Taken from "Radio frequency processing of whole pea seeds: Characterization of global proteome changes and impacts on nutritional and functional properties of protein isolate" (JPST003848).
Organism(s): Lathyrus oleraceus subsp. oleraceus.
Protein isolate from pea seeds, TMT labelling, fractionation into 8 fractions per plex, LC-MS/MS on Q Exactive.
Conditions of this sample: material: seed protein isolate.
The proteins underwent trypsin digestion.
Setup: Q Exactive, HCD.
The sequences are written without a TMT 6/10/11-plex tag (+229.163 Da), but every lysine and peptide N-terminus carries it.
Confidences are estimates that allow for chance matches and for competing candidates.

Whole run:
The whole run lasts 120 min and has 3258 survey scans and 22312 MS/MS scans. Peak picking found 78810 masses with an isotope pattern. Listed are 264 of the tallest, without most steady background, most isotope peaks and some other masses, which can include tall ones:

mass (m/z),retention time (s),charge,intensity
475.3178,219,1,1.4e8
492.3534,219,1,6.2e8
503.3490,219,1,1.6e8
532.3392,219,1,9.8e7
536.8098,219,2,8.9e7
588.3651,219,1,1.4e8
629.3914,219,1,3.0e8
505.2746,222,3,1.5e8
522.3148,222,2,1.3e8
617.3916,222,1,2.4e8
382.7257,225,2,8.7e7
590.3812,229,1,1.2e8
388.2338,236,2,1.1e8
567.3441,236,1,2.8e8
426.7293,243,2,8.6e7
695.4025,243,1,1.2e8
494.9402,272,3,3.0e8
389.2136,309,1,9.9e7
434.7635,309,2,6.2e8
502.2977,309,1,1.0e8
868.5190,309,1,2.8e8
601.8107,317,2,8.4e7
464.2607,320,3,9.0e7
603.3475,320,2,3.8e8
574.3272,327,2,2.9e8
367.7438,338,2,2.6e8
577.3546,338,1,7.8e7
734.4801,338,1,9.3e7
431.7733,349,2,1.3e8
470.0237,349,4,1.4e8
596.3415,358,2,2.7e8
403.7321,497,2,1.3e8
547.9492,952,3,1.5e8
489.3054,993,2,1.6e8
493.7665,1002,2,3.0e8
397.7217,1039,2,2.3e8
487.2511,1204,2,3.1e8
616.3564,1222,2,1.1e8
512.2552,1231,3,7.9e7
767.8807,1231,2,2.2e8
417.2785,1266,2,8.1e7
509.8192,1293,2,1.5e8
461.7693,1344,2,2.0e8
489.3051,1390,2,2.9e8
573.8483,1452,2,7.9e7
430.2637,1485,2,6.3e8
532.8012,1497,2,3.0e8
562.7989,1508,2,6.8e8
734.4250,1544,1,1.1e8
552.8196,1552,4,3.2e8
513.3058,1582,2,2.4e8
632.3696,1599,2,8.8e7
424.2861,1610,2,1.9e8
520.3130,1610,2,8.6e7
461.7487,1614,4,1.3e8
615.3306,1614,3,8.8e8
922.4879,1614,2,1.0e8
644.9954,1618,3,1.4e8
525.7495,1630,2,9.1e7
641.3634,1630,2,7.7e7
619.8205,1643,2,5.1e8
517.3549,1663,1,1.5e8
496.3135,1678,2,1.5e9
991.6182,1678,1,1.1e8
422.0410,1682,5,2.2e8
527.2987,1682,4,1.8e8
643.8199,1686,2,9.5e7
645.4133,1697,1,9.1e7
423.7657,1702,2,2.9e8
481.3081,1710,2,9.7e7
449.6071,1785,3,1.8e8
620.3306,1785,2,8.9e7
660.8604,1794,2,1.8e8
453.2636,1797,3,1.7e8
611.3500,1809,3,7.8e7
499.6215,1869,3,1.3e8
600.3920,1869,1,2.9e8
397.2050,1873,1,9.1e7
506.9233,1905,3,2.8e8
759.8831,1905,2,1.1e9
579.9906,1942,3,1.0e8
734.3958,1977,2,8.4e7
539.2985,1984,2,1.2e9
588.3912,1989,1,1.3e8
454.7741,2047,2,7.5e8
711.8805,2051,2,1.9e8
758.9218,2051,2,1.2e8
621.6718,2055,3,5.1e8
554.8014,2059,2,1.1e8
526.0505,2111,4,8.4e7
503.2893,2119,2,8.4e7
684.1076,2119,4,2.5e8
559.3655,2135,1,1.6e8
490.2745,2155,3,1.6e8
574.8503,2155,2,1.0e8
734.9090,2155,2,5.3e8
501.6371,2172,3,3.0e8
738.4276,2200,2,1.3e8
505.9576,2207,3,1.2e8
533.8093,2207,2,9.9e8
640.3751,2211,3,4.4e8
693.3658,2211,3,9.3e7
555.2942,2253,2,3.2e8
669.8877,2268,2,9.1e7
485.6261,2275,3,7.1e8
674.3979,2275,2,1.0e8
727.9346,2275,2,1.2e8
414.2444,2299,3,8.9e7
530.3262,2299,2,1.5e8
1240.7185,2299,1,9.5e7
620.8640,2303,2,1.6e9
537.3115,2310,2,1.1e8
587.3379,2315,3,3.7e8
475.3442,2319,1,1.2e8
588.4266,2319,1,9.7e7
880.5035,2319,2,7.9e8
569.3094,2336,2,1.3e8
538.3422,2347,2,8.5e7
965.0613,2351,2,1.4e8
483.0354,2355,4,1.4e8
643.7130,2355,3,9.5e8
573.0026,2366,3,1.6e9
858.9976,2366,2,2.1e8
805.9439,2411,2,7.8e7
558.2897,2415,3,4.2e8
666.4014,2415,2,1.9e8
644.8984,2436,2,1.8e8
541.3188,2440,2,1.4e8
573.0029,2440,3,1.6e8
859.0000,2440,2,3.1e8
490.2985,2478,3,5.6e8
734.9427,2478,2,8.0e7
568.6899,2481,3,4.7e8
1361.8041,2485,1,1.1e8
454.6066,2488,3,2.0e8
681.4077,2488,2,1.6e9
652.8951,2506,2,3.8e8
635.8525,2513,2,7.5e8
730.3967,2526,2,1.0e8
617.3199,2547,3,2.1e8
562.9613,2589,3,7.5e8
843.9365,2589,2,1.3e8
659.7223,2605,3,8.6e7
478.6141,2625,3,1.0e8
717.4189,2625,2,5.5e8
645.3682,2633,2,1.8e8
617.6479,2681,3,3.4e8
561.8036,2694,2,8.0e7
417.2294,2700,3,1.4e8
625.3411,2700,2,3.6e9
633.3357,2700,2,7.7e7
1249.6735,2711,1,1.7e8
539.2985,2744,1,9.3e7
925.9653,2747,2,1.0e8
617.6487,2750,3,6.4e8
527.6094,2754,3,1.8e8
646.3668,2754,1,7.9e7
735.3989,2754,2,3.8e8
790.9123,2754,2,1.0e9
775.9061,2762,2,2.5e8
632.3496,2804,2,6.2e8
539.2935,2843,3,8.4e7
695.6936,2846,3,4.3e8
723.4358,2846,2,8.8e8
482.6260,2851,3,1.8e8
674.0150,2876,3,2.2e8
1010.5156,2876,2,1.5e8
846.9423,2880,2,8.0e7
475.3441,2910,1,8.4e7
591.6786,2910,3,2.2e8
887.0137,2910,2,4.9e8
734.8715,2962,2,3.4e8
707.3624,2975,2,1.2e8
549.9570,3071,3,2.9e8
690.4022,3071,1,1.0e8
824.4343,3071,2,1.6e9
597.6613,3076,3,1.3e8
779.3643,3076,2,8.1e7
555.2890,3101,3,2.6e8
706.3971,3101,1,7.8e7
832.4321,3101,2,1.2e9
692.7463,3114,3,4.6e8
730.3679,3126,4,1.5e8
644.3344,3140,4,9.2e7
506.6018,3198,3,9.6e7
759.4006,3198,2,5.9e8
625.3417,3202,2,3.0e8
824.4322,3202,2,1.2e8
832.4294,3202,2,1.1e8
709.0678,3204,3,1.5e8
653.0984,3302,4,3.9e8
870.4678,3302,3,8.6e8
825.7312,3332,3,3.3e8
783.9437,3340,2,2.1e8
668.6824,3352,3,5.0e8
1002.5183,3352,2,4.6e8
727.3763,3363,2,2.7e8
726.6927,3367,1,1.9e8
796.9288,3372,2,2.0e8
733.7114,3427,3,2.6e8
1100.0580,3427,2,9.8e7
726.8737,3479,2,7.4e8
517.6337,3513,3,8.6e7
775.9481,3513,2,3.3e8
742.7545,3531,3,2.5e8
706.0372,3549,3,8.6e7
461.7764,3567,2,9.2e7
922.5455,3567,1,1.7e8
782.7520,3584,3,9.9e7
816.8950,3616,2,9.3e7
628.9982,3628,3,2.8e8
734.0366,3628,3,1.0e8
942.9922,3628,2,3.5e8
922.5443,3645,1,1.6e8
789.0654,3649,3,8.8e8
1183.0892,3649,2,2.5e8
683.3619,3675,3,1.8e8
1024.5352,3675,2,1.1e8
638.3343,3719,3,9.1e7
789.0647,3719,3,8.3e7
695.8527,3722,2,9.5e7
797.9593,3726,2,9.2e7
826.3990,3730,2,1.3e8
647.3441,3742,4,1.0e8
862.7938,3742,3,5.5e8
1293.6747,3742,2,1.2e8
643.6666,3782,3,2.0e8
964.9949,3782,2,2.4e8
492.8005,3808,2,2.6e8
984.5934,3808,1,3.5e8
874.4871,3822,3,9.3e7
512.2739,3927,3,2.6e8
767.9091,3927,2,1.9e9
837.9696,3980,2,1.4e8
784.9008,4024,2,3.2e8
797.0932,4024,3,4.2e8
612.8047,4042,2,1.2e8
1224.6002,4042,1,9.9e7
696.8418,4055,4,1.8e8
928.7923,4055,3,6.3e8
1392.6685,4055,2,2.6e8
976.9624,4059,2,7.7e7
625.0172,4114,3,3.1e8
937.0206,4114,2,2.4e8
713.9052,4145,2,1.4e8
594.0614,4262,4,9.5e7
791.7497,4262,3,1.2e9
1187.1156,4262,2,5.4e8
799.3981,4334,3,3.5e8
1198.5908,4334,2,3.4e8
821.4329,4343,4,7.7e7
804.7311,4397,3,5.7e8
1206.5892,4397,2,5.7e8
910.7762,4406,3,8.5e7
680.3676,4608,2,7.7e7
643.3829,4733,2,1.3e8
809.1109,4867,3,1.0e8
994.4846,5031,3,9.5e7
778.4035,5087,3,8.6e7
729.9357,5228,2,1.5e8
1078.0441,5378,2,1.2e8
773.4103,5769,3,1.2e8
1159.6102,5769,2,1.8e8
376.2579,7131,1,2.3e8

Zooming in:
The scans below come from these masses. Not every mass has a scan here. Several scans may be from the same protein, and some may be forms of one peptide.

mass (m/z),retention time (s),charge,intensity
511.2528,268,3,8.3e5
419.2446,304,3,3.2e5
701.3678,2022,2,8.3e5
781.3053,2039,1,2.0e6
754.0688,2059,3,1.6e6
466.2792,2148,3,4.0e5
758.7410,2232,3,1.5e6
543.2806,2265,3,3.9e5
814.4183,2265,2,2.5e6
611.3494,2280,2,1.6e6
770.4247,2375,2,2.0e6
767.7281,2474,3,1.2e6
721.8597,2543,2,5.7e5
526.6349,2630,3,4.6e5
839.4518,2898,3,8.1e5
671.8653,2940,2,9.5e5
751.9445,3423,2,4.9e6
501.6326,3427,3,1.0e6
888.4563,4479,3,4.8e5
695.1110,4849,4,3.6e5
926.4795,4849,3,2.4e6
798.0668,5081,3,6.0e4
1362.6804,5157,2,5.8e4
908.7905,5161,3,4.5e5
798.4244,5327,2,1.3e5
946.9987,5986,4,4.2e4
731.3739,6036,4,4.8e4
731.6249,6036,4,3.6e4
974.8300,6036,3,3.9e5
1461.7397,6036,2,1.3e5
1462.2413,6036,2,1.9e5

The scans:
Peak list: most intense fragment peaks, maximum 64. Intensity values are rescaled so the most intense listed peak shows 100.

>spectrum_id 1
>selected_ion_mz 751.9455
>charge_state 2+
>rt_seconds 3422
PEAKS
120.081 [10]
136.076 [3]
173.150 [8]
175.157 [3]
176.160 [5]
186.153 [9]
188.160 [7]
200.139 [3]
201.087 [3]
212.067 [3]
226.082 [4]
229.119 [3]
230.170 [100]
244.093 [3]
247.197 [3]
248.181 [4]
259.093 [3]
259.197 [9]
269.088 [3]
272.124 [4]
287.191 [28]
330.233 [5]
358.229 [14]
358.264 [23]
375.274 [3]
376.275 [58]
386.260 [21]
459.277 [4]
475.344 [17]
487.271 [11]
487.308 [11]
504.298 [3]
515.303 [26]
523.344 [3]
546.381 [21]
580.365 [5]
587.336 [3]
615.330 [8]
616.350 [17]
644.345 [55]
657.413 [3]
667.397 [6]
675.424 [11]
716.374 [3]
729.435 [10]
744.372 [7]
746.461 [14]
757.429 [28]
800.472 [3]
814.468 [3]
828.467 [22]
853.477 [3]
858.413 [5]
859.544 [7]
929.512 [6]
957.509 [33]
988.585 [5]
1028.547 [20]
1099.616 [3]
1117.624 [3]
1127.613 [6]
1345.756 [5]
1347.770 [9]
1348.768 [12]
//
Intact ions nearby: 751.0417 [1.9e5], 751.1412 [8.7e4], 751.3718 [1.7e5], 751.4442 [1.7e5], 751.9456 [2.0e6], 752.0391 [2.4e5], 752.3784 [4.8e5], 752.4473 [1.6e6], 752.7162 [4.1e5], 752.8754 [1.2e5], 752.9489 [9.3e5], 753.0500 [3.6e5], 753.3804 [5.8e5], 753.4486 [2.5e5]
Marked peaks:
376.275,y1
475.344,y2
546.381,y3
675.424,y4
746.461,y5
859.544,y6
988.585,y7
1117.624,y8
287.191,b1
386.260,b2
515.303,b3
644.345,b4
757.429,b5
828.467,b6
957.509,b7
1028.547,b8
1127.613,b9
657.413,y4-H2O
729.435,y5-NH3
1099.616,y8-H2O
259.197,a1
358.264,a2
487.308,a3
616.350,a4
800.472,a6
929.512,a7
201.087,internal AE
229.119,internal VE
259.093,internal EE
272.124,internal AEA
230.170,tag ion
Interpretation: GVEELAEAVK
Estimated confidence: secure, 99%

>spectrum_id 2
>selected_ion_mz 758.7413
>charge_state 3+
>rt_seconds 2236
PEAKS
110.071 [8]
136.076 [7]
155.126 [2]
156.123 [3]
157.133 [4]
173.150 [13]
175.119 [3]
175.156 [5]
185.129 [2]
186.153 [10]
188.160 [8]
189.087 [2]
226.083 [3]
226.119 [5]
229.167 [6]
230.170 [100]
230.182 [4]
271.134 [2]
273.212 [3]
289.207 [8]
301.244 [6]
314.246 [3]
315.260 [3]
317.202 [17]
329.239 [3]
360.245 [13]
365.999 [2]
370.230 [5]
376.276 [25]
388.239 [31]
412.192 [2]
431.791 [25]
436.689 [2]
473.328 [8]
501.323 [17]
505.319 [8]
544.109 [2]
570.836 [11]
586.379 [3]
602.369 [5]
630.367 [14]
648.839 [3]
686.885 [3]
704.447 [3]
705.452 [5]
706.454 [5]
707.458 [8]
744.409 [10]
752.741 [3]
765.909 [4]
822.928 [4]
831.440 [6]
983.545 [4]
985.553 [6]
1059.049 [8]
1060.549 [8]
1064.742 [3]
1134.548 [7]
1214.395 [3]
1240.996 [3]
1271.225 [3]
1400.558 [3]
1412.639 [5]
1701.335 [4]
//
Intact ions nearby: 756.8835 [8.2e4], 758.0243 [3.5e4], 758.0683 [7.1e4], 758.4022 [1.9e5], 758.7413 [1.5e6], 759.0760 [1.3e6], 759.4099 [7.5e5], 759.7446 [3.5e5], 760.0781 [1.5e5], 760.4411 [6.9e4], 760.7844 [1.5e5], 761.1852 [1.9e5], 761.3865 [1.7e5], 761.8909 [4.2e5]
Marked peaks:
376.276,y1
505.319,y2
431.791,y3++
570.836,y5++
765.909,y9++
822.928,y10++
317.202,b1
388.239,b2
501.323,b3
630.367,b4
744.409,b5
831.440,b6
1134.548,b9
1412.639,b11
370.230,b2-H2O
289.207,a1
360.245,a2
473.328,a3
602.369,a4
752.741,parent-H2O+++
157.133,internal AI-CO
185.129,internal AI
189.087,internal ST
136.076,Y immonium
230.170,tag ion
Interpretation: SAIENSTSDYDKEK
Estimated confidence: secure, 99%

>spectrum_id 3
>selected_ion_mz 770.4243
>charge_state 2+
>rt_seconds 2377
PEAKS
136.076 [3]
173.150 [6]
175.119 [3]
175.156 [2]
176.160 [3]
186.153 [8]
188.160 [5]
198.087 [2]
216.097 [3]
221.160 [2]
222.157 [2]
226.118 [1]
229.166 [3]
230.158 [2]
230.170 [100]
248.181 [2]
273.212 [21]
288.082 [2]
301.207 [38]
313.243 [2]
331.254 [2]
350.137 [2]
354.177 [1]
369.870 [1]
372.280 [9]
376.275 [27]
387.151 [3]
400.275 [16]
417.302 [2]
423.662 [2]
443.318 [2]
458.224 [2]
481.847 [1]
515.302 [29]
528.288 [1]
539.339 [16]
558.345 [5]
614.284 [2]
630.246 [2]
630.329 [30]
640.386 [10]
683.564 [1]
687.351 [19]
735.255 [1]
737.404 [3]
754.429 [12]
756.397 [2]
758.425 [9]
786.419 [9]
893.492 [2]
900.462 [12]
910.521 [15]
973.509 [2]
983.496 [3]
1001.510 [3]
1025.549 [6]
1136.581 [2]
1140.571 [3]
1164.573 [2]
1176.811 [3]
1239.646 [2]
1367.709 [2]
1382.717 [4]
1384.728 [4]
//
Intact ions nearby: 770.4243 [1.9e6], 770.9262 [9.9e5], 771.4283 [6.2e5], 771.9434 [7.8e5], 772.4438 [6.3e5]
Marked peaks:
376.275,y1
539.339,y2
640.386,y3
754.429,y4
910.521,y6
1025.549,y7
1140.571,y8
1239.646,y9
301.207,b1
400.275,b2
515.302,b3
630.329,b4
687.351,b5
786.419,b6
900.462,b7
1001.510,b8
1164.573,b9
737.404,y4-NH3
893.492,y6-NH3
983.496,b8-H2O
273.212,a1
372.280,a2
758.425,a6
973.509,a8
1136.581,a9
198.087,internal NT-H2O
216.097,internal NT
288.082,internal DDG
387.151,internal VDDG
136.076,Y immonium
230.170,tag ion
Interpretation: AVDDGVNTYK
Estimated confidence: secure, 99%

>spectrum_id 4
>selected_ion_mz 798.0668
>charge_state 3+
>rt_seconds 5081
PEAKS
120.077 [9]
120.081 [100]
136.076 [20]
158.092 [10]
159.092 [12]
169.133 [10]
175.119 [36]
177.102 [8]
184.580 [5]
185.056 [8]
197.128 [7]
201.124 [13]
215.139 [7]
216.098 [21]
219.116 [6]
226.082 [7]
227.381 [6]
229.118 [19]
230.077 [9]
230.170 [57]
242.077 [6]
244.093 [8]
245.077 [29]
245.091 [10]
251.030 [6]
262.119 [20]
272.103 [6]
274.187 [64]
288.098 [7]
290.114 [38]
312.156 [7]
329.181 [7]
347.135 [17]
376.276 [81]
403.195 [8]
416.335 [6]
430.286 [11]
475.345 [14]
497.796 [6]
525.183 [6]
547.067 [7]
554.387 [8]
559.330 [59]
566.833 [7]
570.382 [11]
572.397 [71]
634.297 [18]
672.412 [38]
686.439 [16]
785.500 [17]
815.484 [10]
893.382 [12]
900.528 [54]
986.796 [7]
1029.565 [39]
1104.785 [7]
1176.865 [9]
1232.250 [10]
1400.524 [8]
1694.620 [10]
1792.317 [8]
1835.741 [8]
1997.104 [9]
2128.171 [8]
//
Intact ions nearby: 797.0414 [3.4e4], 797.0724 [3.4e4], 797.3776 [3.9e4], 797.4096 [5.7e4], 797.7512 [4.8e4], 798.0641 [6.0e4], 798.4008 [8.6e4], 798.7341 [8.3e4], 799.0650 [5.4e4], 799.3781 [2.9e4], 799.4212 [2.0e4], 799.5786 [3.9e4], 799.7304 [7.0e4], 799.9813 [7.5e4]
Marked peaks:
175.119,y1
274.187,y2
634.297,y5
893.382,y8
430.286,b2
559.330,b3
672.412,b4
785.500,b5
900.528,b6
1029.565,b7
158.092,y1-NH3
230.170,tag ion
Interpretation: TVEILDELVEEGSDNMDVR
Estimated confidence: secure, 99%

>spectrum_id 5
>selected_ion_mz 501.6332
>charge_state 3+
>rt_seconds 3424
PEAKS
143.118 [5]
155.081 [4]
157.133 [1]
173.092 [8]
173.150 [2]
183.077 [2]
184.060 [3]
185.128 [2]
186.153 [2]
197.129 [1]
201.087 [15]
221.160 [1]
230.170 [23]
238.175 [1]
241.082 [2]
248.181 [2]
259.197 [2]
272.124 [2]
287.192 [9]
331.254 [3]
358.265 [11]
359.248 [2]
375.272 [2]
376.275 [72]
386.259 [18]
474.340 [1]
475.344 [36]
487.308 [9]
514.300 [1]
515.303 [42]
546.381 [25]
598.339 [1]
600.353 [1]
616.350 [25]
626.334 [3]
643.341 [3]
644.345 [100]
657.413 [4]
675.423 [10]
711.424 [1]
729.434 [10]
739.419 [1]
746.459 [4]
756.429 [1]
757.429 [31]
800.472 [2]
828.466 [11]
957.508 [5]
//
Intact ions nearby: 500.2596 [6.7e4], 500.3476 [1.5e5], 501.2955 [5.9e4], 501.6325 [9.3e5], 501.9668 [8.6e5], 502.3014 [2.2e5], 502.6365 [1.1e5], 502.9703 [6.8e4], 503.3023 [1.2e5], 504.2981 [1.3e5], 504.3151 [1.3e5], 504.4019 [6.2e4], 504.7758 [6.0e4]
The same neutral mass as scan 1, at another charge and at about the same time. Shared peaks include that scan's b5, b6, b7, y1, y2, y3, y4 and y5.
Marked peaks:
376.275,y1
475.344,y2
238.175,y2++
546.381,y3
675.423,y4
746.459,y5
287.192,b1
386.259,b2
515.303,b3
644.345,b4
757.429,b5
828.466,b6
957.508,b7
359.248,y1-NH3
657.413,y4-H2O
729.434,y5-NH3
626.334,b4-H2O
739.419,b5-H2O
259.197,a1
358.265,a2
487.308,a3
616.350,a4
800.472,a6
157.133,internal LA-CO
173.092,internal AE-CO
183.077,internal AE-H2O
185.128,internal LA
201.087,internal AE
272.124,internal AEA
230.170,tag ion
Interpretation: GVEELAEAVK
Estimated confidence: secure, 99%

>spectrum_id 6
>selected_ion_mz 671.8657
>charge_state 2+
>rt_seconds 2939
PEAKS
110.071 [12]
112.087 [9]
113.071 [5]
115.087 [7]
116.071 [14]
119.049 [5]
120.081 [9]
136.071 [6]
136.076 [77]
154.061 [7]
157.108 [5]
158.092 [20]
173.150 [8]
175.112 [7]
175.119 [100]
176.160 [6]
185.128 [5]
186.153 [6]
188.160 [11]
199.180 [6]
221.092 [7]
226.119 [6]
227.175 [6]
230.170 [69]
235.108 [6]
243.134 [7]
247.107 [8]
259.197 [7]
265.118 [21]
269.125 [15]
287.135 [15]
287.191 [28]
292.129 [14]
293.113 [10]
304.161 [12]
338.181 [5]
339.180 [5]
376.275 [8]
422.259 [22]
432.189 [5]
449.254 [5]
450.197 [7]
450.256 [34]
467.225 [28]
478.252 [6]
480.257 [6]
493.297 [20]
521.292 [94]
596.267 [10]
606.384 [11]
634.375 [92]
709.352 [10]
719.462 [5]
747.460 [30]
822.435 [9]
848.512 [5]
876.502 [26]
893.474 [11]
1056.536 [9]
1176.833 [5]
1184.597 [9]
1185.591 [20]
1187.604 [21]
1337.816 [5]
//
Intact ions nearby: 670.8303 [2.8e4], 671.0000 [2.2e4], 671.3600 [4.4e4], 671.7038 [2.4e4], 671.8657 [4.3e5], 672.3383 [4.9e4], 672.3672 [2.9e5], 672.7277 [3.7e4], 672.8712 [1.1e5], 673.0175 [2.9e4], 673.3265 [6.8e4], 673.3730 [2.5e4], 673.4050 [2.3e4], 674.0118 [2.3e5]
Marked peaks:
175.119,y1
304.161,y2
467.225,y3
596.267,y4
709.352,y5
822.435,y6
893.474,y7
1056.536,y8
287.191,b1
450.256,b2
521.292,b3
634.375,b4
747.460,b5
876.502,b6
157.108,y1-H2O
158.092,y1-NH3
287.135,y2-NH3
450.197,y3-NH3
259.197,a1
422.259,a2
493.297,a3
606.384,a4
719.462,a5
848.512,a6
185.128,internal AL
199.180,internal LI-CO
227.175,internal LI
235.108,internal YA
243.134,internal IE
265.118,internal EY-CO
293.113,internal EY
112.087,R-NH3 immonium
136.076,Y immonium
230.170,tag ion
Interpretation: GYALIEYER
Estimated confidence: secure, 99%

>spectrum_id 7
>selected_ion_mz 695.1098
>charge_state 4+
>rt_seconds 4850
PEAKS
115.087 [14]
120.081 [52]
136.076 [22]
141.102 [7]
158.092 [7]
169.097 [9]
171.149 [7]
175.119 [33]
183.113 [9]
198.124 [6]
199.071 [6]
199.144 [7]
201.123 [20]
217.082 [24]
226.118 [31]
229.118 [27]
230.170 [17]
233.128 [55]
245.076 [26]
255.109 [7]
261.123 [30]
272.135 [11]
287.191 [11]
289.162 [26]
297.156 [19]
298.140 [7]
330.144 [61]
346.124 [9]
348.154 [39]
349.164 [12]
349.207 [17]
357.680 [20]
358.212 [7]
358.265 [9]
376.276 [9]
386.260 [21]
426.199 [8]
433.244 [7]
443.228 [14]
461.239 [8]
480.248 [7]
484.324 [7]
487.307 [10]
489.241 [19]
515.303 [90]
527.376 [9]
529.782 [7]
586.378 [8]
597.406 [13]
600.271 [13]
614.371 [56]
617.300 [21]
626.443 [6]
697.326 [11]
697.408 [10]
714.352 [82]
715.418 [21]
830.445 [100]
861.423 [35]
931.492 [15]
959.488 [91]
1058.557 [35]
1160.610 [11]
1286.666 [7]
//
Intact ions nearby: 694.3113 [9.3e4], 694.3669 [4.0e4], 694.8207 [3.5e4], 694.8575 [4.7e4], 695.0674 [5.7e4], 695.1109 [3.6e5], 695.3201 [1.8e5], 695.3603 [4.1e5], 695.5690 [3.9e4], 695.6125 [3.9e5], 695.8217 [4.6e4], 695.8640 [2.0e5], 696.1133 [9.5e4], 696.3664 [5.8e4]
Marked peaks:
175.119,y1
289.162,y2
489.241,y4
617.300,y5
714.352,y6
357.680,y6++
861.423,y7
1160.610,y10
287.191,b1
386.260,b2
515.303,b3
614.371,b4
715.418,b5
830.445,b6
959.488,b7
1058.557,b8
1286.666,b10
158.092,y1-NH3
272.135,y2-NH3
600.271,y5-NH3
697.326,y6-NH3
349.164,y6-NH3++
697.408,b5-H2O
358.265,a2
487.307,a3
586.378,a4
931.492,a7
141.102,internal AP-CO
169.097,internal AP
171.149,internal VV-CO
183.113,internal VT-H2O
198.124,internal PQ-CO
199.071,internal TD-H2O
199.144,internal VV
201.123,internal VT
217.082,internal TD
226.118,internal PQ
229.118,internal VE
233.128,internal PY-CO
245.076,internal DE
261.123,internal PY
297.156,internal PQA
298.140,internal EAP
330.144,internal PYS-H2O
346.124,internal TDE
348.154,internal PYS
426.199,internal PQAE
461.239,internal PYSI
120.081,F immonium
136.076,Y immonium
230.170,tag ion
Interpretation: GVEVTDEVVEAPYSIVFPQAENR
Estimated confidence: secure, 99%

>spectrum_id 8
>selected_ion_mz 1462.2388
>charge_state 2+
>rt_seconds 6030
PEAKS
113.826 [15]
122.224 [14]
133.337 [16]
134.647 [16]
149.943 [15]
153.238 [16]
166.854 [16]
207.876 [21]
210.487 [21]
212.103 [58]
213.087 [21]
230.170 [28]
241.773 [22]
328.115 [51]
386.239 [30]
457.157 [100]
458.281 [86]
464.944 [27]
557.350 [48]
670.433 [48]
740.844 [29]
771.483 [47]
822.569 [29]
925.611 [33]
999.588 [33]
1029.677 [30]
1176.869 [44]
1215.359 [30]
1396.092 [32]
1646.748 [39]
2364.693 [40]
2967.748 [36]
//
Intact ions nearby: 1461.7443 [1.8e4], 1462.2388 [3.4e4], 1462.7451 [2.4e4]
Marked peaks:
458.281,b2
557.350,b3
670.433,b4
771.483,b5
999.588,b7
328.115,internal PDD
457.157,internal PDDE
230.170,tag ion
Interpretation: VEVITLDTTDPSFLTPNVPDDEIY with an M+1 precursor
Estimated confidence: uncertain, 50%
Other possibilities: VEVITLDTTDPSFLTPN[Deamidated]VPDDEIY (outside chance, 10%)

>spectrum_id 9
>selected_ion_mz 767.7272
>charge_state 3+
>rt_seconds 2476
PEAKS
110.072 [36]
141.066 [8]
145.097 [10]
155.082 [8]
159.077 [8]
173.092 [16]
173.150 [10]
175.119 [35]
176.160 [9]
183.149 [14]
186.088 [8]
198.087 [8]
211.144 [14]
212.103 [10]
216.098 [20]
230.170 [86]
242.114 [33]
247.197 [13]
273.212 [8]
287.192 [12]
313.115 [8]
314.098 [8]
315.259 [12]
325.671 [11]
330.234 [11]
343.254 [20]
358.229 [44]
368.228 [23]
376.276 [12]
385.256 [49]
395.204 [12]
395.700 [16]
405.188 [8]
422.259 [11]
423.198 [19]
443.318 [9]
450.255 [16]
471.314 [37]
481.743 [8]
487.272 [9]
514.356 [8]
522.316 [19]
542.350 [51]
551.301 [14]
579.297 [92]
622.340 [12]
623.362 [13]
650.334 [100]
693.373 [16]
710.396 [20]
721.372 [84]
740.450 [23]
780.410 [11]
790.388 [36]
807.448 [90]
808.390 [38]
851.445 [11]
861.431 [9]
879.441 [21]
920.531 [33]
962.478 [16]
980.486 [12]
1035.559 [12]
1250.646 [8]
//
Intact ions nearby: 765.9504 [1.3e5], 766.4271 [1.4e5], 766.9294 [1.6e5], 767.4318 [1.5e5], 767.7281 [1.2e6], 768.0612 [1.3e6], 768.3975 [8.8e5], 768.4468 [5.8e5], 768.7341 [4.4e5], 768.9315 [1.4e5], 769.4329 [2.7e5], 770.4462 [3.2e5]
Marked peaks:
175.119,y1
385.256,y3
522.316,y4
623.362,y5
710.396,y6
807.448,y7
920.531,y8
1035.559,y9
1250.646,y11
287.192,b1
450.255,b2
579.297,b3
650.334,b4
721.372,b5
879.441,b7
980.486,b8
368.228,y3-NH3
693.373,y6-NH3
790.388,b6-H2O
861.431,b7-H2O
962.478,b8-H2O
422.259,a2
551.301,a3
622.340,a4
851.445,a7
141.066,internal AS-H2O
145.097,internal AT-CO
155.082,internal AT-H2O
159.077,internal AS
173.092,internal AT
183.149,internal LP-CO
186.088,internal AN
198.087,internal NT-H2O
211.144,internal LP
216.098,internal NT
423.198,internal PSTH
110.072,H immonium
230.170,tag ion
Interpretation: GYEAASATANTDLPSTHPIR
Estimated confidence: secure, 99%

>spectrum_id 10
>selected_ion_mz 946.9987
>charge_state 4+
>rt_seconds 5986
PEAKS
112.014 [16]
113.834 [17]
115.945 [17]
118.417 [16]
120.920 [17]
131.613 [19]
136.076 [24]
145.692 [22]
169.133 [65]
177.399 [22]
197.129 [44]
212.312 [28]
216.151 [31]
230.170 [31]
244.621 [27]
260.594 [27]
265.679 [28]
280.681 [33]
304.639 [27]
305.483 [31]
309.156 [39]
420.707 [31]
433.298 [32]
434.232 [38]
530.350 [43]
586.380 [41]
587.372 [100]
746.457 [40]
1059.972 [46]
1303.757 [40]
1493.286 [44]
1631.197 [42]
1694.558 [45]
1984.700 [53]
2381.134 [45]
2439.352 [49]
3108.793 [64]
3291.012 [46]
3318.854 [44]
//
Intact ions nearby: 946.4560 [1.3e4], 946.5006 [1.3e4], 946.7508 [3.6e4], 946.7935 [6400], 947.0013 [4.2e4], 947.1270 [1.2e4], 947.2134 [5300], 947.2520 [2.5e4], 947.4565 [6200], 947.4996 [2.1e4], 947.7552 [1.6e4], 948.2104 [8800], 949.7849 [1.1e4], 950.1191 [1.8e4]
Marked peaks:
433.298,y2
530.350,y3
265.679,y3++
587.372,y4
230.170,tag ion
Interpretation: SIRNLDFNN[Deamidated]GDACTIVHVNDLKDSPGPGK
Estimated confidence: outside chance, 35%
Other possibilities: SIRNLDFN[Deamidated]NGDACTIVHVNDLKDSPGPGK (outside chance, 5%); SIRN[Deamidated]LDFNNGDACTIVHVNDLKDSPGPGK (outside chance, 5%); SIRNLDFNNGDACTIVHVN[Deamidated]DLKDSPGPGK (outside chance, 5%)

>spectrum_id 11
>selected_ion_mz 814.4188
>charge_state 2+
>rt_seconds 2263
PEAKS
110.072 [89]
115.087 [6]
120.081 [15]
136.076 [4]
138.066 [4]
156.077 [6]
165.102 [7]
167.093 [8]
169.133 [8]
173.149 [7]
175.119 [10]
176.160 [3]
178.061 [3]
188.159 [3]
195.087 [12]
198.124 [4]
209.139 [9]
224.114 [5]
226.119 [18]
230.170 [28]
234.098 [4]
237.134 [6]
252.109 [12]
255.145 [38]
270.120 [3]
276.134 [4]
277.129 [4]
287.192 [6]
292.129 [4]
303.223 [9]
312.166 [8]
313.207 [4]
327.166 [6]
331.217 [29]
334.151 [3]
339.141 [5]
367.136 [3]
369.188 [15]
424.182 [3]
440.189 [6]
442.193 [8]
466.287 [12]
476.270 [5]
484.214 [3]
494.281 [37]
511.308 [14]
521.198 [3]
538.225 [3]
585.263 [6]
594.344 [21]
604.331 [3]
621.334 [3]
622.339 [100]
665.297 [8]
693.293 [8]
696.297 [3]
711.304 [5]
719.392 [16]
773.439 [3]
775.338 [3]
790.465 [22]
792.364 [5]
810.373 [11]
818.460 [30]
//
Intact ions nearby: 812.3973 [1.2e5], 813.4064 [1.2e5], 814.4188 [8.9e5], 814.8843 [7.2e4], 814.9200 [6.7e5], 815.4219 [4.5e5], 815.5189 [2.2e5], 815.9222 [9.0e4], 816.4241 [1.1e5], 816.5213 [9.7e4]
Marked peaks:
255.145,y2
312.166,y3
369.188,y4
484.214,y5
585.263,y6
810.373,y8
331.217,b1
494.281,b2
622.339,b3
719.392,b4
818.460,b5
237.134,y2-H2O
696.297,y7-NH3
792.364,y8-H2O
476.270,b2-H2O
604.331,b3-H2O
303.223,a1
466.287,a2
594.344,a3
790.465,a5
167.093,internal GH-CO
195.087,internal GH
198.124,internal QP-CO
226.119,internal QP
252.109,internal GGH
292.129,internal YQ
327.166,internal PQT
367.136,internal DGGH
442.193,internal PQTD
110.072,H immonium
136.076,Y immonium
230.170,tag ion
Interpretation: TYQPVPQTDGGHV
Estimated confidence: secure, 99%

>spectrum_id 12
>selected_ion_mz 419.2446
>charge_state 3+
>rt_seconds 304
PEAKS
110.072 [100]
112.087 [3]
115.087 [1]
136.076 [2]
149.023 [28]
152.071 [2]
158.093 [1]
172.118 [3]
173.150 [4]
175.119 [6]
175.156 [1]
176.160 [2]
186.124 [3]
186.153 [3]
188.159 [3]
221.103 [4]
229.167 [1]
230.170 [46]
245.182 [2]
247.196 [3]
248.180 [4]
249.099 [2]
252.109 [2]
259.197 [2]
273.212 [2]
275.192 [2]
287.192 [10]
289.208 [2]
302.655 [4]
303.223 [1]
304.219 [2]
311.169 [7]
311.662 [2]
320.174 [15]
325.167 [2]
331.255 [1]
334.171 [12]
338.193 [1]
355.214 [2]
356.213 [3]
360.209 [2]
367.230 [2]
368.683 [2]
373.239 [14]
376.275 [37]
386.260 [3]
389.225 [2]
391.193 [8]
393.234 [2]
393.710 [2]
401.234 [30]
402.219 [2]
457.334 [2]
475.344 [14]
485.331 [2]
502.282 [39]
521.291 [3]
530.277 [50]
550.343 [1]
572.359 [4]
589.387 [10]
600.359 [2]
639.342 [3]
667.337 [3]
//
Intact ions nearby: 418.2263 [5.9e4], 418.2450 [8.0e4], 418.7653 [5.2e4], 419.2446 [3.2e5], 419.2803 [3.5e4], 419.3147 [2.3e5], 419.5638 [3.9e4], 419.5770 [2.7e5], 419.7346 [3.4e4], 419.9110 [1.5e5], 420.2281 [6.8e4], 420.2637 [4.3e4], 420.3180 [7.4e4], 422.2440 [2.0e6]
Marked peaks:
376.275,y1
475.344,y2
589.387,y3
287.192,b1
401.234,b2
530.277,b3
667.337,b4
334.171,b4++
391.193,b5++
457.334,y2-H2O
572.359,y3-NH3
355.214,y4-NH3++
325.167,b4-H2O++
259.197,a1
373.239,a2
502.282,a3
639.342,a4
252.109,internal HN
110.072,H immonium
230.170,tag ion
Interpretation: GNEHNVK
Estimated confidence: secure, 99%

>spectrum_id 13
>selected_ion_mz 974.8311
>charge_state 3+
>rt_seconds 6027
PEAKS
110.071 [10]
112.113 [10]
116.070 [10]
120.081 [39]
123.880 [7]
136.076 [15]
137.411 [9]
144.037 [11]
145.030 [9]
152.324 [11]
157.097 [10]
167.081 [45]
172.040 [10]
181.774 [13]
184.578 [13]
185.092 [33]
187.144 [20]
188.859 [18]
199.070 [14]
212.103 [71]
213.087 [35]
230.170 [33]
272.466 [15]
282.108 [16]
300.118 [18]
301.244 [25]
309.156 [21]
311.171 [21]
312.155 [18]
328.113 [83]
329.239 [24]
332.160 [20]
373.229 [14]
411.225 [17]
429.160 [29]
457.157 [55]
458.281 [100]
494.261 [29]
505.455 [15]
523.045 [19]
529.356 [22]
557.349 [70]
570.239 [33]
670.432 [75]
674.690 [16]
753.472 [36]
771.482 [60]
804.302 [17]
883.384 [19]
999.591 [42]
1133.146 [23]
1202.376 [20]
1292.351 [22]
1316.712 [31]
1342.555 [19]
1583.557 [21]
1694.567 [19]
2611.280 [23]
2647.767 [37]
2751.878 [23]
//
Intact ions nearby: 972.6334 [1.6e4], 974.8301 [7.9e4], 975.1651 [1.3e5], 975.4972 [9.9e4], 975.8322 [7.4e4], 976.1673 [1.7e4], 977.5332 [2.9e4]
Marked peaks:
329.239,b1
458.281,b2
557.349,b3
670.432,b4
771.482,b5
999.591,b7
1316.712,b10
753.472,b5-H2O
2611.280,b22-NH3
301.244,a1
529.356,a3
282.108,internal DPS-H2O
300.118,internal DPS
311.171,internal PNV
312.155,internal VPD
328.113,internal PDD
332.160,internal PSF
457.157,internal PDDE
570.239,internal PDDEI
120.081,F immonium
136.076,Y immonium
230.170,tag ion
Interpretation: VEVITLDTTDPSFLTPNVPDDEIY
Estimated confidence: probable, 90%

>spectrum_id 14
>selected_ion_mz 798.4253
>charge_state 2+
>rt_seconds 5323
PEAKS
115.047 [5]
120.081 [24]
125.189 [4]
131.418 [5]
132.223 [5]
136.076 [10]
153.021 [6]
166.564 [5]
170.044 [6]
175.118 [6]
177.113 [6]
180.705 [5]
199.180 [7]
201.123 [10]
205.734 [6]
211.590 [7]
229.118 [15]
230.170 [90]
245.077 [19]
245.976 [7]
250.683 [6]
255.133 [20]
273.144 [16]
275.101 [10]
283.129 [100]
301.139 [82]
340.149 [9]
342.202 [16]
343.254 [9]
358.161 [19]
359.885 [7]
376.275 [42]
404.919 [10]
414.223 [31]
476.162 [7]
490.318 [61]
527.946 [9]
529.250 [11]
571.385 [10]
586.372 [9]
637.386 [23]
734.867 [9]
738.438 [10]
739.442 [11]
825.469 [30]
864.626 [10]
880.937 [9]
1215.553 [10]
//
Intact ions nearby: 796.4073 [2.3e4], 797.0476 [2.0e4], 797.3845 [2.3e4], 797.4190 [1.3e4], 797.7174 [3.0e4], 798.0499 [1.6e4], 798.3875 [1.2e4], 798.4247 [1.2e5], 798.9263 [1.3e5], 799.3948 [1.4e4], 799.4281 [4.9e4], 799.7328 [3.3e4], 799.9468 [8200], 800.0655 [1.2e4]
Marked peaks: -
Interpretation: no peptide assigned

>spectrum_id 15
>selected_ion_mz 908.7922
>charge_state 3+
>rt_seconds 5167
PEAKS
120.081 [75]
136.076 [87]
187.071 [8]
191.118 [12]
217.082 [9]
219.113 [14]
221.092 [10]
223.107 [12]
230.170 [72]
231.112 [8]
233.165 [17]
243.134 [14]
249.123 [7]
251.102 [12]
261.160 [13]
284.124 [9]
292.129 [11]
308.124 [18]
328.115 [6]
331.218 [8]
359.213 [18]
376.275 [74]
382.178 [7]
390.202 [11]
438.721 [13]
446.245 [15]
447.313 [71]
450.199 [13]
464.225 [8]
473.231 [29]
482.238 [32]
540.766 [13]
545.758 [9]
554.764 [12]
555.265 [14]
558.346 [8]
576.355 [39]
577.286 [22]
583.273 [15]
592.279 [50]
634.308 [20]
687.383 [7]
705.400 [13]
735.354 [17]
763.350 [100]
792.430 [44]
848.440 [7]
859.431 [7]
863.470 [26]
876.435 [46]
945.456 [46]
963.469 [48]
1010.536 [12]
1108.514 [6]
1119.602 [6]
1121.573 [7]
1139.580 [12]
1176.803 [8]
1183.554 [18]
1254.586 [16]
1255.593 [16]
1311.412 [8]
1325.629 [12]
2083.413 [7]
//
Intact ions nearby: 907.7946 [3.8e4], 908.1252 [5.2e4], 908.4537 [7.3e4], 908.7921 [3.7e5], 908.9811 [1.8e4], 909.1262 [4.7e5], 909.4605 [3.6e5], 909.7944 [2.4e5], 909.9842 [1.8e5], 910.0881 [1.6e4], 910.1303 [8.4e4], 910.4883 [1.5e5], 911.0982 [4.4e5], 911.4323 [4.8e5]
Marked peaks:
376.275,y1
447.313,y2
576.355,y3
705.400,y4
792.430,y5
863.470,y6
1010.536,y7
1139.580,y8
359.213,b1
446.245,b2
577.286,b3
634.308,b4
763.350,b5
876.435,b6
963.469,b7
1183.554,b9
1254.586,b10
1325.629,b11
558.346,y3-H2O
687.383,y4-H2O
1121.573,y8-H2O
945.456,b7-H2O
1108.514,b8-H2O
331.218,a1
735.354,a5
848.440,a6
187.071,internal GE
191.118,internal AF-CO
217.082,internal SE
219.113,internal AF
221.092,internal YG
223.107,internal SY-CO
233.165,internal FI-CO
243.134,internal EI
251.102,internal SY
261.160,internal FI
292.129,internal YGA
308.124,internal SYG
390.202,internal FIE
120.081,F immonium
136.076,Y immonium
230.170,tag ion
1255.593,b10 iso1
Interpretation: ESMGEISYGAAFIEFASEEAK
Estimated confidence: secure, 99%

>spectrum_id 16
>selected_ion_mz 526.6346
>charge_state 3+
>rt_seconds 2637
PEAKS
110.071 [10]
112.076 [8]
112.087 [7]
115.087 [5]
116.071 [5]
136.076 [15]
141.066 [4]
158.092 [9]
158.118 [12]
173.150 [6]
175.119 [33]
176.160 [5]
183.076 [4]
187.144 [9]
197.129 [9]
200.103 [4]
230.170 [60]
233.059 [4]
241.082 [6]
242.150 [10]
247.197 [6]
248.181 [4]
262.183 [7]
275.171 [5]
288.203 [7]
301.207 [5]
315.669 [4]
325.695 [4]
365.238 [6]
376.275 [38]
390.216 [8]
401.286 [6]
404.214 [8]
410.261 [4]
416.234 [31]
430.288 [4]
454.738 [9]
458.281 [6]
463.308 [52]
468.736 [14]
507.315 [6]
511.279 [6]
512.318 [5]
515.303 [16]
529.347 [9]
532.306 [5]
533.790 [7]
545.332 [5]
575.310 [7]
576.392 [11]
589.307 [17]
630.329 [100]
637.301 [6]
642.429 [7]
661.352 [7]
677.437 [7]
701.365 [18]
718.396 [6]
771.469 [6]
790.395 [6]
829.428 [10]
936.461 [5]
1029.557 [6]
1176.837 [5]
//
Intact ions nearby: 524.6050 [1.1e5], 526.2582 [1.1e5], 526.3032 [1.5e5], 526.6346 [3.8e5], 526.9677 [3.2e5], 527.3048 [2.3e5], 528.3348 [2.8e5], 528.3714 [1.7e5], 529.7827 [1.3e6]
Marked peaks:
175.119,y1
288.203,y2
401.286,y3
529.347,y4
642.429,y5
771.469,y6
1029.557,y8
275.171,b2++
404.214,b4++
936.461,b5
468.736,b5++
589.307,b7++
158.092,y1-NH3
512.318,y4-NH3
532.306,b2-NH3
661.352,b3-NH3
790.395,b4-NH3
365.238,a1
112.087,R-NH3 immonium
136.076,Y immonium
230.170,tag ion
Interpretation: YREEELQLLR
Estimated confidence: favoured, 75%

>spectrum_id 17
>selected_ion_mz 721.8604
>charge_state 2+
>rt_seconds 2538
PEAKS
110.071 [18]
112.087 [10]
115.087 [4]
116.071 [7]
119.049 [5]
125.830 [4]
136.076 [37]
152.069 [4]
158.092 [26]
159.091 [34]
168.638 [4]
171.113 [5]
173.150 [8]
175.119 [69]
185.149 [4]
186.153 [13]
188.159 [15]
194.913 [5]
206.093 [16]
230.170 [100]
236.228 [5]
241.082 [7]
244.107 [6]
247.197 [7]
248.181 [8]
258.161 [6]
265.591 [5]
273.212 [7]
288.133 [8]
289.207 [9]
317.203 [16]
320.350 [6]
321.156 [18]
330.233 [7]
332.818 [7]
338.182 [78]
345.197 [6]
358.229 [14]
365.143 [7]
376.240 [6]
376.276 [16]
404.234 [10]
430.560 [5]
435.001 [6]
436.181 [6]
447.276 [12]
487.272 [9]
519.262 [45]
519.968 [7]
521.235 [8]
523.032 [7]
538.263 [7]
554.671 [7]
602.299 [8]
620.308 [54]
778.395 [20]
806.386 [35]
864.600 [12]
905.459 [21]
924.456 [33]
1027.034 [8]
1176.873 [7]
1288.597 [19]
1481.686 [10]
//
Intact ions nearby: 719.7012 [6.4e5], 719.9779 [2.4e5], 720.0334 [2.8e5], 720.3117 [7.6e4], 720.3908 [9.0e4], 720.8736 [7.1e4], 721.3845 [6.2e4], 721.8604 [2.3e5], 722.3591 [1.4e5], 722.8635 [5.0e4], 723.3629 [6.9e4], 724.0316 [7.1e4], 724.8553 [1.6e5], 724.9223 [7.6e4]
Marked peaks:
175.119,y1
338.182,y2
538.263,y4
924.456,y7
317.203,b1
404.234,b2
519.262,b3
620.308,b4
806.386,b5
905.459,b6
158.092,y1-NH3
321.156,y2-NH3
521.235,y4-NH3
602.299,b4-H2O
289.207,a1
376.240,a2
778.395,a5
171.113,internal VA
288.133,internal TW
112.087,R-NH3 immonium
136.076,Y immonium
159.091,W immonium
230.170,tag ion
Interpretation: SSDTWVAEYR
Estimated confidence: secure, 99%

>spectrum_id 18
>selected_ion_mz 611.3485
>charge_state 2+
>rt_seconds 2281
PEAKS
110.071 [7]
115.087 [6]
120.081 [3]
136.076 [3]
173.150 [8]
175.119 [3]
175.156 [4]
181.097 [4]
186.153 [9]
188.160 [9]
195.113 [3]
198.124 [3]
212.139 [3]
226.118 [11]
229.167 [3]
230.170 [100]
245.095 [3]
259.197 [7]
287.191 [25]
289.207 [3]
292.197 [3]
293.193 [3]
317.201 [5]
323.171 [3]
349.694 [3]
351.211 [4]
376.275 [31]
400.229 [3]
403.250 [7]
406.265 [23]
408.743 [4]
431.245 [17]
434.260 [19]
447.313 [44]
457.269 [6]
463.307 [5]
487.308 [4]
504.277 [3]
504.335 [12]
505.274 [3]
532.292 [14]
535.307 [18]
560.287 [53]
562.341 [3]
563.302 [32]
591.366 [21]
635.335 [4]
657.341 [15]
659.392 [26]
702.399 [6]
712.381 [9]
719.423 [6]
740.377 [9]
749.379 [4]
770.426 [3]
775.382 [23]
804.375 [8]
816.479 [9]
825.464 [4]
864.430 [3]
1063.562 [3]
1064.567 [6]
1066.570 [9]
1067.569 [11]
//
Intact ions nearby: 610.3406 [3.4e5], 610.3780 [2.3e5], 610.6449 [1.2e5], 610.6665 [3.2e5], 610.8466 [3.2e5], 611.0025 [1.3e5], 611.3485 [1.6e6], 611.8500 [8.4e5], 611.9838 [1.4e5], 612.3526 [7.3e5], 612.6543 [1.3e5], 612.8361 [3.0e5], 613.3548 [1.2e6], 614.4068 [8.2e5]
Marked peaks:
376.275,y1
447.313,y2
562.341,y3
659.392,y4
287.191,b1
434.260,b2
563.302,b3
775.382,b5
770.426,y5-H2O
259.197,a1
406.265,a2
535.307,a3
120.081,F immonium
230.170,tag ion
Interpretation: GFEPDAK
Estimated confidence: secure, 99%

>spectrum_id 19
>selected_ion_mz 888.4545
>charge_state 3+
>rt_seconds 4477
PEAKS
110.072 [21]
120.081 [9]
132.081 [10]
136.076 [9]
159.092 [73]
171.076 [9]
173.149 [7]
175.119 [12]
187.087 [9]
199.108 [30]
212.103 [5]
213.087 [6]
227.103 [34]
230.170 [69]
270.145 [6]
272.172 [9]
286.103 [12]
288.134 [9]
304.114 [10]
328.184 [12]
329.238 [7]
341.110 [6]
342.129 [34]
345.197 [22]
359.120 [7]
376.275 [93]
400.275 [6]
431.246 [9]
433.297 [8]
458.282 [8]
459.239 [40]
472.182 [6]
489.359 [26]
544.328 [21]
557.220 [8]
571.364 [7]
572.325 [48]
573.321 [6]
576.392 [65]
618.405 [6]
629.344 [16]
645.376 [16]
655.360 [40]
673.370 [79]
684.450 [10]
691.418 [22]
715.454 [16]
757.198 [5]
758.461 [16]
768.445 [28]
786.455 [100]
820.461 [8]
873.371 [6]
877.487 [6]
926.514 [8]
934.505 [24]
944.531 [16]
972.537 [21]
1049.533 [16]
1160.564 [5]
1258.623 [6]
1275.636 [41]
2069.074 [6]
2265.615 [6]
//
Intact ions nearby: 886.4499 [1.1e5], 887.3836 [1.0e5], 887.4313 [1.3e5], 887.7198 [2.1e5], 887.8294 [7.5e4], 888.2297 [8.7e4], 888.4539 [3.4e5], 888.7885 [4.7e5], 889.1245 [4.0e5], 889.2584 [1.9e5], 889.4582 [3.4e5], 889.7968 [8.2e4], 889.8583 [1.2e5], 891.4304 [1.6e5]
Marked peaks:
376.275,y1
489.359,y2
576.392,y3
691.418,y4
820.461,y5
877.487,y6
934.505,y7
1049.533,y8
345.197,b1
459.239,b2
572.325,b3
673.370,b4
786.455,b5
972.537,b6
1275.636,b9
1160.564,y9-H2O
655.360,b4-H2O
768.445,b5-H2O
1258.623,b9-NH3
431.246,a2
544.328,a3
645.376,a4
758.461,a5
199.108,internal PE-CO
227.103,internal PE
286.103,internal TSD-H2O
288.134,internal WT
304.114,internal TSD
342.129,internal PED
359.120,internal EDGG
159.092,W immonium
230.170,tag ion
Interpretation: DNLTLWTSDLPEDGGEDSIK
Estimated confidence: secure, 99%

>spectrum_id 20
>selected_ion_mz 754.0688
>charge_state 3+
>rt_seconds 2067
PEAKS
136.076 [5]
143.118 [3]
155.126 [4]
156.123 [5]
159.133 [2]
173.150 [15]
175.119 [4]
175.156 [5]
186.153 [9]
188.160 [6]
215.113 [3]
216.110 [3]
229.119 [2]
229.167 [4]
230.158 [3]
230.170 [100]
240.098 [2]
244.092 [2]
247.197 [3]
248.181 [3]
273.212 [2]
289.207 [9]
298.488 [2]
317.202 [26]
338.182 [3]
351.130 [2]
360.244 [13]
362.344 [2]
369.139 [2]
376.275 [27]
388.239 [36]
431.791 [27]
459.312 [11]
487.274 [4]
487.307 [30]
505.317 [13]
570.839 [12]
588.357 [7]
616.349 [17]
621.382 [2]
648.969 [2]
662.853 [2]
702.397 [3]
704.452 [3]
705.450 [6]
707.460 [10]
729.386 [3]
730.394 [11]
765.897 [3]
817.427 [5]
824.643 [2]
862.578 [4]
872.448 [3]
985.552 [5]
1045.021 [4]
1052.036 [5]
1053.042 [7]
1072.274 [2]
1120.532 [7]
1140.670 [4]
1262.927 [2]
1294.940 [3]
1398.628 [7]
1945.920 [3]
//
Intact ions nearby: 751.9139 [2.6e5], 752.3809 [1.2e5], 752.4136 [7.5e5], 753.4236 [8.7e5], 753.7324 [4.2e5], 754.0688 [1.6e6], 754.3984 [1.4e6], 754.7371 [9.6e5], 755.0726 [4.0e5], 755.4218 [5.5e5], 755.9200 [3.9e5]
Marked peaks:
376.275,y1
505.317,y2
862.578,y3
431.791,y3++
1140.670,y5
570.839,y5++
317.202,b1
388.239,b2
487.307,b3
616.349,b4
730.394,b5
817.427,b6
1120.532,b9
1398.628,b11
289.207,a1
360.244,a2
459.312,a3
588.357,a4
702.397,a5
229.119,internal VE
244.092,internal EN
136.076,Y immonium
230.170,tag ion
Interpretation: SAVENSTSDYDKEK
Estimated confidence: secure, 99%

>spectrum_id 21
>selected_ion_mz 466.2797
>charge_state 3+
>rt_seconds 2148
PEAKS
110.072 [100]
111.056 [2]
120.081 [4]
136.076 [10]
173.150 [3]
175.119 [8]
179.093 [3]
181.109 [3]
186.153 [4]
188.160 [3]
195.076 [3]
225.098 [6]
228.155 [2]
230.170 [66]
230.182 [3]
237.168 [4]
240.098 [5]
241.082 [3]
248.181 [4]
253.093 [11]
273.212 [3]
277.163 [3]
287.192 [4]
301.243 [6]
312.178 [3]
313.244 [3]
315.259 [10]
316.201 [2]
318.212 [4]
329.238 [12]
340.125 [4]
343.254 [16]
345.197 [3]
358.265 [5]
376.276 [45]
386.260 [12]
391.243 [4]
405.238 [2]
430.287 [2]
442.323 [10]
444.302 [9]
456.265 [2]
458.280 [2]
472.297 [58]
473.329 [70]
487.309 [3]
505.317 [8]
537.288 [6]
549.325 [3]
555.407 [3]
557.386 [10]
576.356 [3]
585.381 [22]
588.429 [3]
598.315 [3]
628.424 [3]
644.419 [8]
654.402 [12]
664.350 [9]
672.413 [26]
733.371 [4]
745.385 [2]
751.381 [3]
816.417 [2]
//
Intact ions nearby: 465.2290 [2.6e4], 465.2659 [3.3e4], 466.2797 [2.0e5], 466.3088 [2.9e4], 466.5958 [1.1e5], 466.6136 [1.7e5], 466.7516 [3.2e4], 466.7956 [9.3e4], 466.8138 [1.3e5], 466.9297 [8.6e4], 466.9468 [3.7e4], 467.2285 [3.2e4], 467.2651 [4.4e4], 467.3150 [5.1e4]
Marked peaks:
376.276,y1
473.329,y2
237.168,y2++
343.254,b1
472.297,b2
585.381,b3
672.413,b4
405.238,b5++
358.265,y1-H2O
654.402,b4-H2O
315.259,a1
444.302,a2
557.386,a3
644.419,a4
225.098,internal SH
253.093,internal HD
340.125,internal SHD
110.072,H immonium
230.170,tag ion
Interpretation: IEISHDPK
Estimated confidence: secure, 99%

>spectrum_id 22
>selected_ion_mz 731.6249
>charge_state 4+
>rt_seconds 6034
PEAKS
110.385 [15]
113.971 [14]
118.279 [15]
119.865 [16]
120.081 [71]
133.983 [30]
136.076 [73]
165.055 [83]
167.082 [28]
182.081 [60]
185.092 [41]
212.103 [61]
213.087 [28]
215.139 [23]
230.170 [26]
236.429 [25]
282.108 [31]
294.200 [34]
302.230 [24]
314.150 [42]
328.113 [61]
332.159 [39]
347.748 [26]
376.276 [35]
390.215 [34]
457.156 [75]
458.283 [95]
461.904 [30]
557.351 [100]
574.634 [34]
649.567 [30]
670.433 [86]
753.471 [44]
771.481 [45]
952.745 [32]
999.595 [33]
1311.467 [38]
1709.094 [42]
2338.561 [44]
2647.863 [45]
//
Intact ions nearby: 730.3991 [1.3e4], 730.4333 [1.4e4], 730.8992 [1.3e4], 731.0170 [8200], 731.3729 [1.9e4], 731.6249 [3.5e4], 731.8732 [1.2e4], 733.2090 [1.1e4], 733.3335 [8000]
Marked peaks:
182.081,y1
458.283,b2
557.351,b3
670.433,b4
771.481,b5
999.595,b7
753.471,b5-H2O
314.150,internal PSF-H2O
328.113,internal PDD
332.159,internal PSF
457.156,internal PDDE
120.081,F immonium
136.076,Y immonium
230.170,tag ion
Interpretation: VEVITLDTTDPSFLTPNVPDDEIY with an M+1 precursor
Estimated confidence: probable, 90%

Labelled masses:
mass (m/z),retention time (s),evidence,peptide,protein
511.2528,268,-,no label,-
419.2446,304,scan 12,GNEHNVK,Growth-regulating factor 12 (A0A9D4YDV1)
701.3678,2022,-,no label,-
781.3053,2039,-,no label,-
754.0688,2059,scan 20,SAVENSTSDYDKEK,"Chaperonin CPN60-2, mitochondrial (A0A9D5ABC0)"
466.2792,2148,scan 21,IEISHDPK,ARGF
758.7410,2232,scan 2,SAIENSTSDYDKEK,"a variant or close relative of Chaperonin CPN60-2, mitochondrial (A0A9D5ABC0)"
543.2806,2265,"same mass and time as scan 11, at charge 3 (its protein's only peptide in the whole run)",TYQPVPQTDGGHV,Uncharacterized protein (A0A9D4XH58) (rests on one peptide)
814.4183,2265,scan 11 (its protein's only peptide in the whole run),TYQPVPQTDGGHV,Uncharacterized protein (A0A9D4XH58) (rests on one peptide)
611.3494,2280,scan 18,GFEPDAK,ARGF
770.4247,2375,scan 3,AVDDGVNTYK,CCT-theta (A0A9D4W3Q5)
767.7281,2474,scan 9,GYEAASATANTDLPSTHPIR,Growth-regulating factor 12 (A0A9D4YDV1)
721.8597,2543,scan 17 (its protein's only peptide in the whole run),SSDTWVAEYR,TIC55 (rests on one peptide)
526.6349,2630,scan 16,YREEELQLLR (uncertain),-
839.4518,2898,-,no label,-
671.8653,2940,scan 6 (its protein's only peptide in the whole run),GYALIEYER,RNA-binding protein 8A (A0A9D4YJ97) (rests on one peptide)
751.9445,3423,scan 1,GVEELAEAVK,"Chaperonin CPN60-2, mitochondrial (A0A9D5ABC0)"
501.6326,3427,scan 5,GVEELAEAVK,"Chaperonin CPN60-2, mitochondrial (A0A9D5ABC0)"
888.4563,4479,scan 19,DNLTLWTSDLPEDGGEDSIK,Growth-regulating factor 12 (A0A9D4YDV1)
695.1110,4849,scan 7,GVEVTDEVVEAPYSIVFPQAENR,ARGF
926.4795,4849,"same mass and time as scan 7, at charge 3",GVEVTDEVVEAPYSIVFPQAENR,ARGF
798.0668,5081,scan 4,TVEILDELVEEGSDNMDVR,CCT-theta (A0A9D4W3Q5)
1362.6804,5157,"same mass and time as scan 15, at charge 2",ESMGEISYGAAFIEFASEEAK,Succinate-semialdehyde dehydrogenase (A0A9D4YJN2)
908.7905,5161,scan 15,ESMGEISYGAAFIEFASEEAK,Succinate-semialdehyde dehydrogenase (A0A9D4YJN2)
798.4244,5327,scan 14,no label,-
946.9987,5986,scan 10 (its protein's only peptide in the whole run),SIRNLDFNN[Deamidated]GDACTIVHVNDLKDSPGPGK (only a guess),"Patellin-3 (A0A9D4ZUE2), if the peptide is right (rests on one peptide)"
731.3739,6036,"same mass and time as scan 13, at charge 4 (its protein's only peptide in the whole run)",VEVITLDTTDPSFLTPNVPDDEIY,ATP-dependent Clp protease proteolytic subunit (A0A9D4YKP0) (rests on one peptide)
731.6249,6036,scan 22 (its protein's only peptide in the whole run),VEVITLDTTDPSFLTPNVPDDEIY with an M+1 precursor,ATP-dependent Clp protease proteolytic subunit (A0A9D4YKP0) (rests on one peptide)
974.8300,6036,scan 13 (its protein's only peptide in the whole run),VEVITLDTTDPSFLTPNVPDDEIY,ATP-dependent Clp protease proteolytic subunit (A0A9D4YKP0) (rests on one peptide)
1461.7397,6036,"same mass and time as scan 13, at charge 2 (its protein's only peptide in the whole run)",VEVITLDTTDPSFLTPNVPDDEIY,ATP-dependent Clp protease proteolytic subunit (A0A9D4YKP0) (rests on one peptide)
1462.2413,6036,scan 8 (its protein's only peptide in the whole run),VEVITLDTTDPSFLTPNVPDDEIY with an M+1 precursor (only a guess),"ATP-dependent Clp protease proteolytic subunit (A0A9D4YKP0), if the peptide is right (rests on one peptide)"

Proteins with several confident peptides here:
- Scans 1, 2, 5 and 20: 3 peptides of Chaperonin CPN60-2, mitochondrial (KIW84_064624, A0A9D5ABC0) or of its close relatives.
- Scans 3 and 4: 2 peptides of CCT-theta (KIW84_061193, A0A9D4W3Q5). These scans cover residues 140-158 and 395-404 of its 547 residues.
- Scans 7, 18 and 21: 3 peptides of Ornithine carbamoyltransferase, chloroplastic (ARGF, Q43814). These scans cover residues 255-261, 274-281 and 339-361 of its 375 residues.
- Scans 9, 12 and 19: 3 peptides of Growth-regulating factor 12 (KIW84_023781, A0A9D4YDV1). These scans cover residues 77-83, 154-173 and 229-248 of its 259 residues.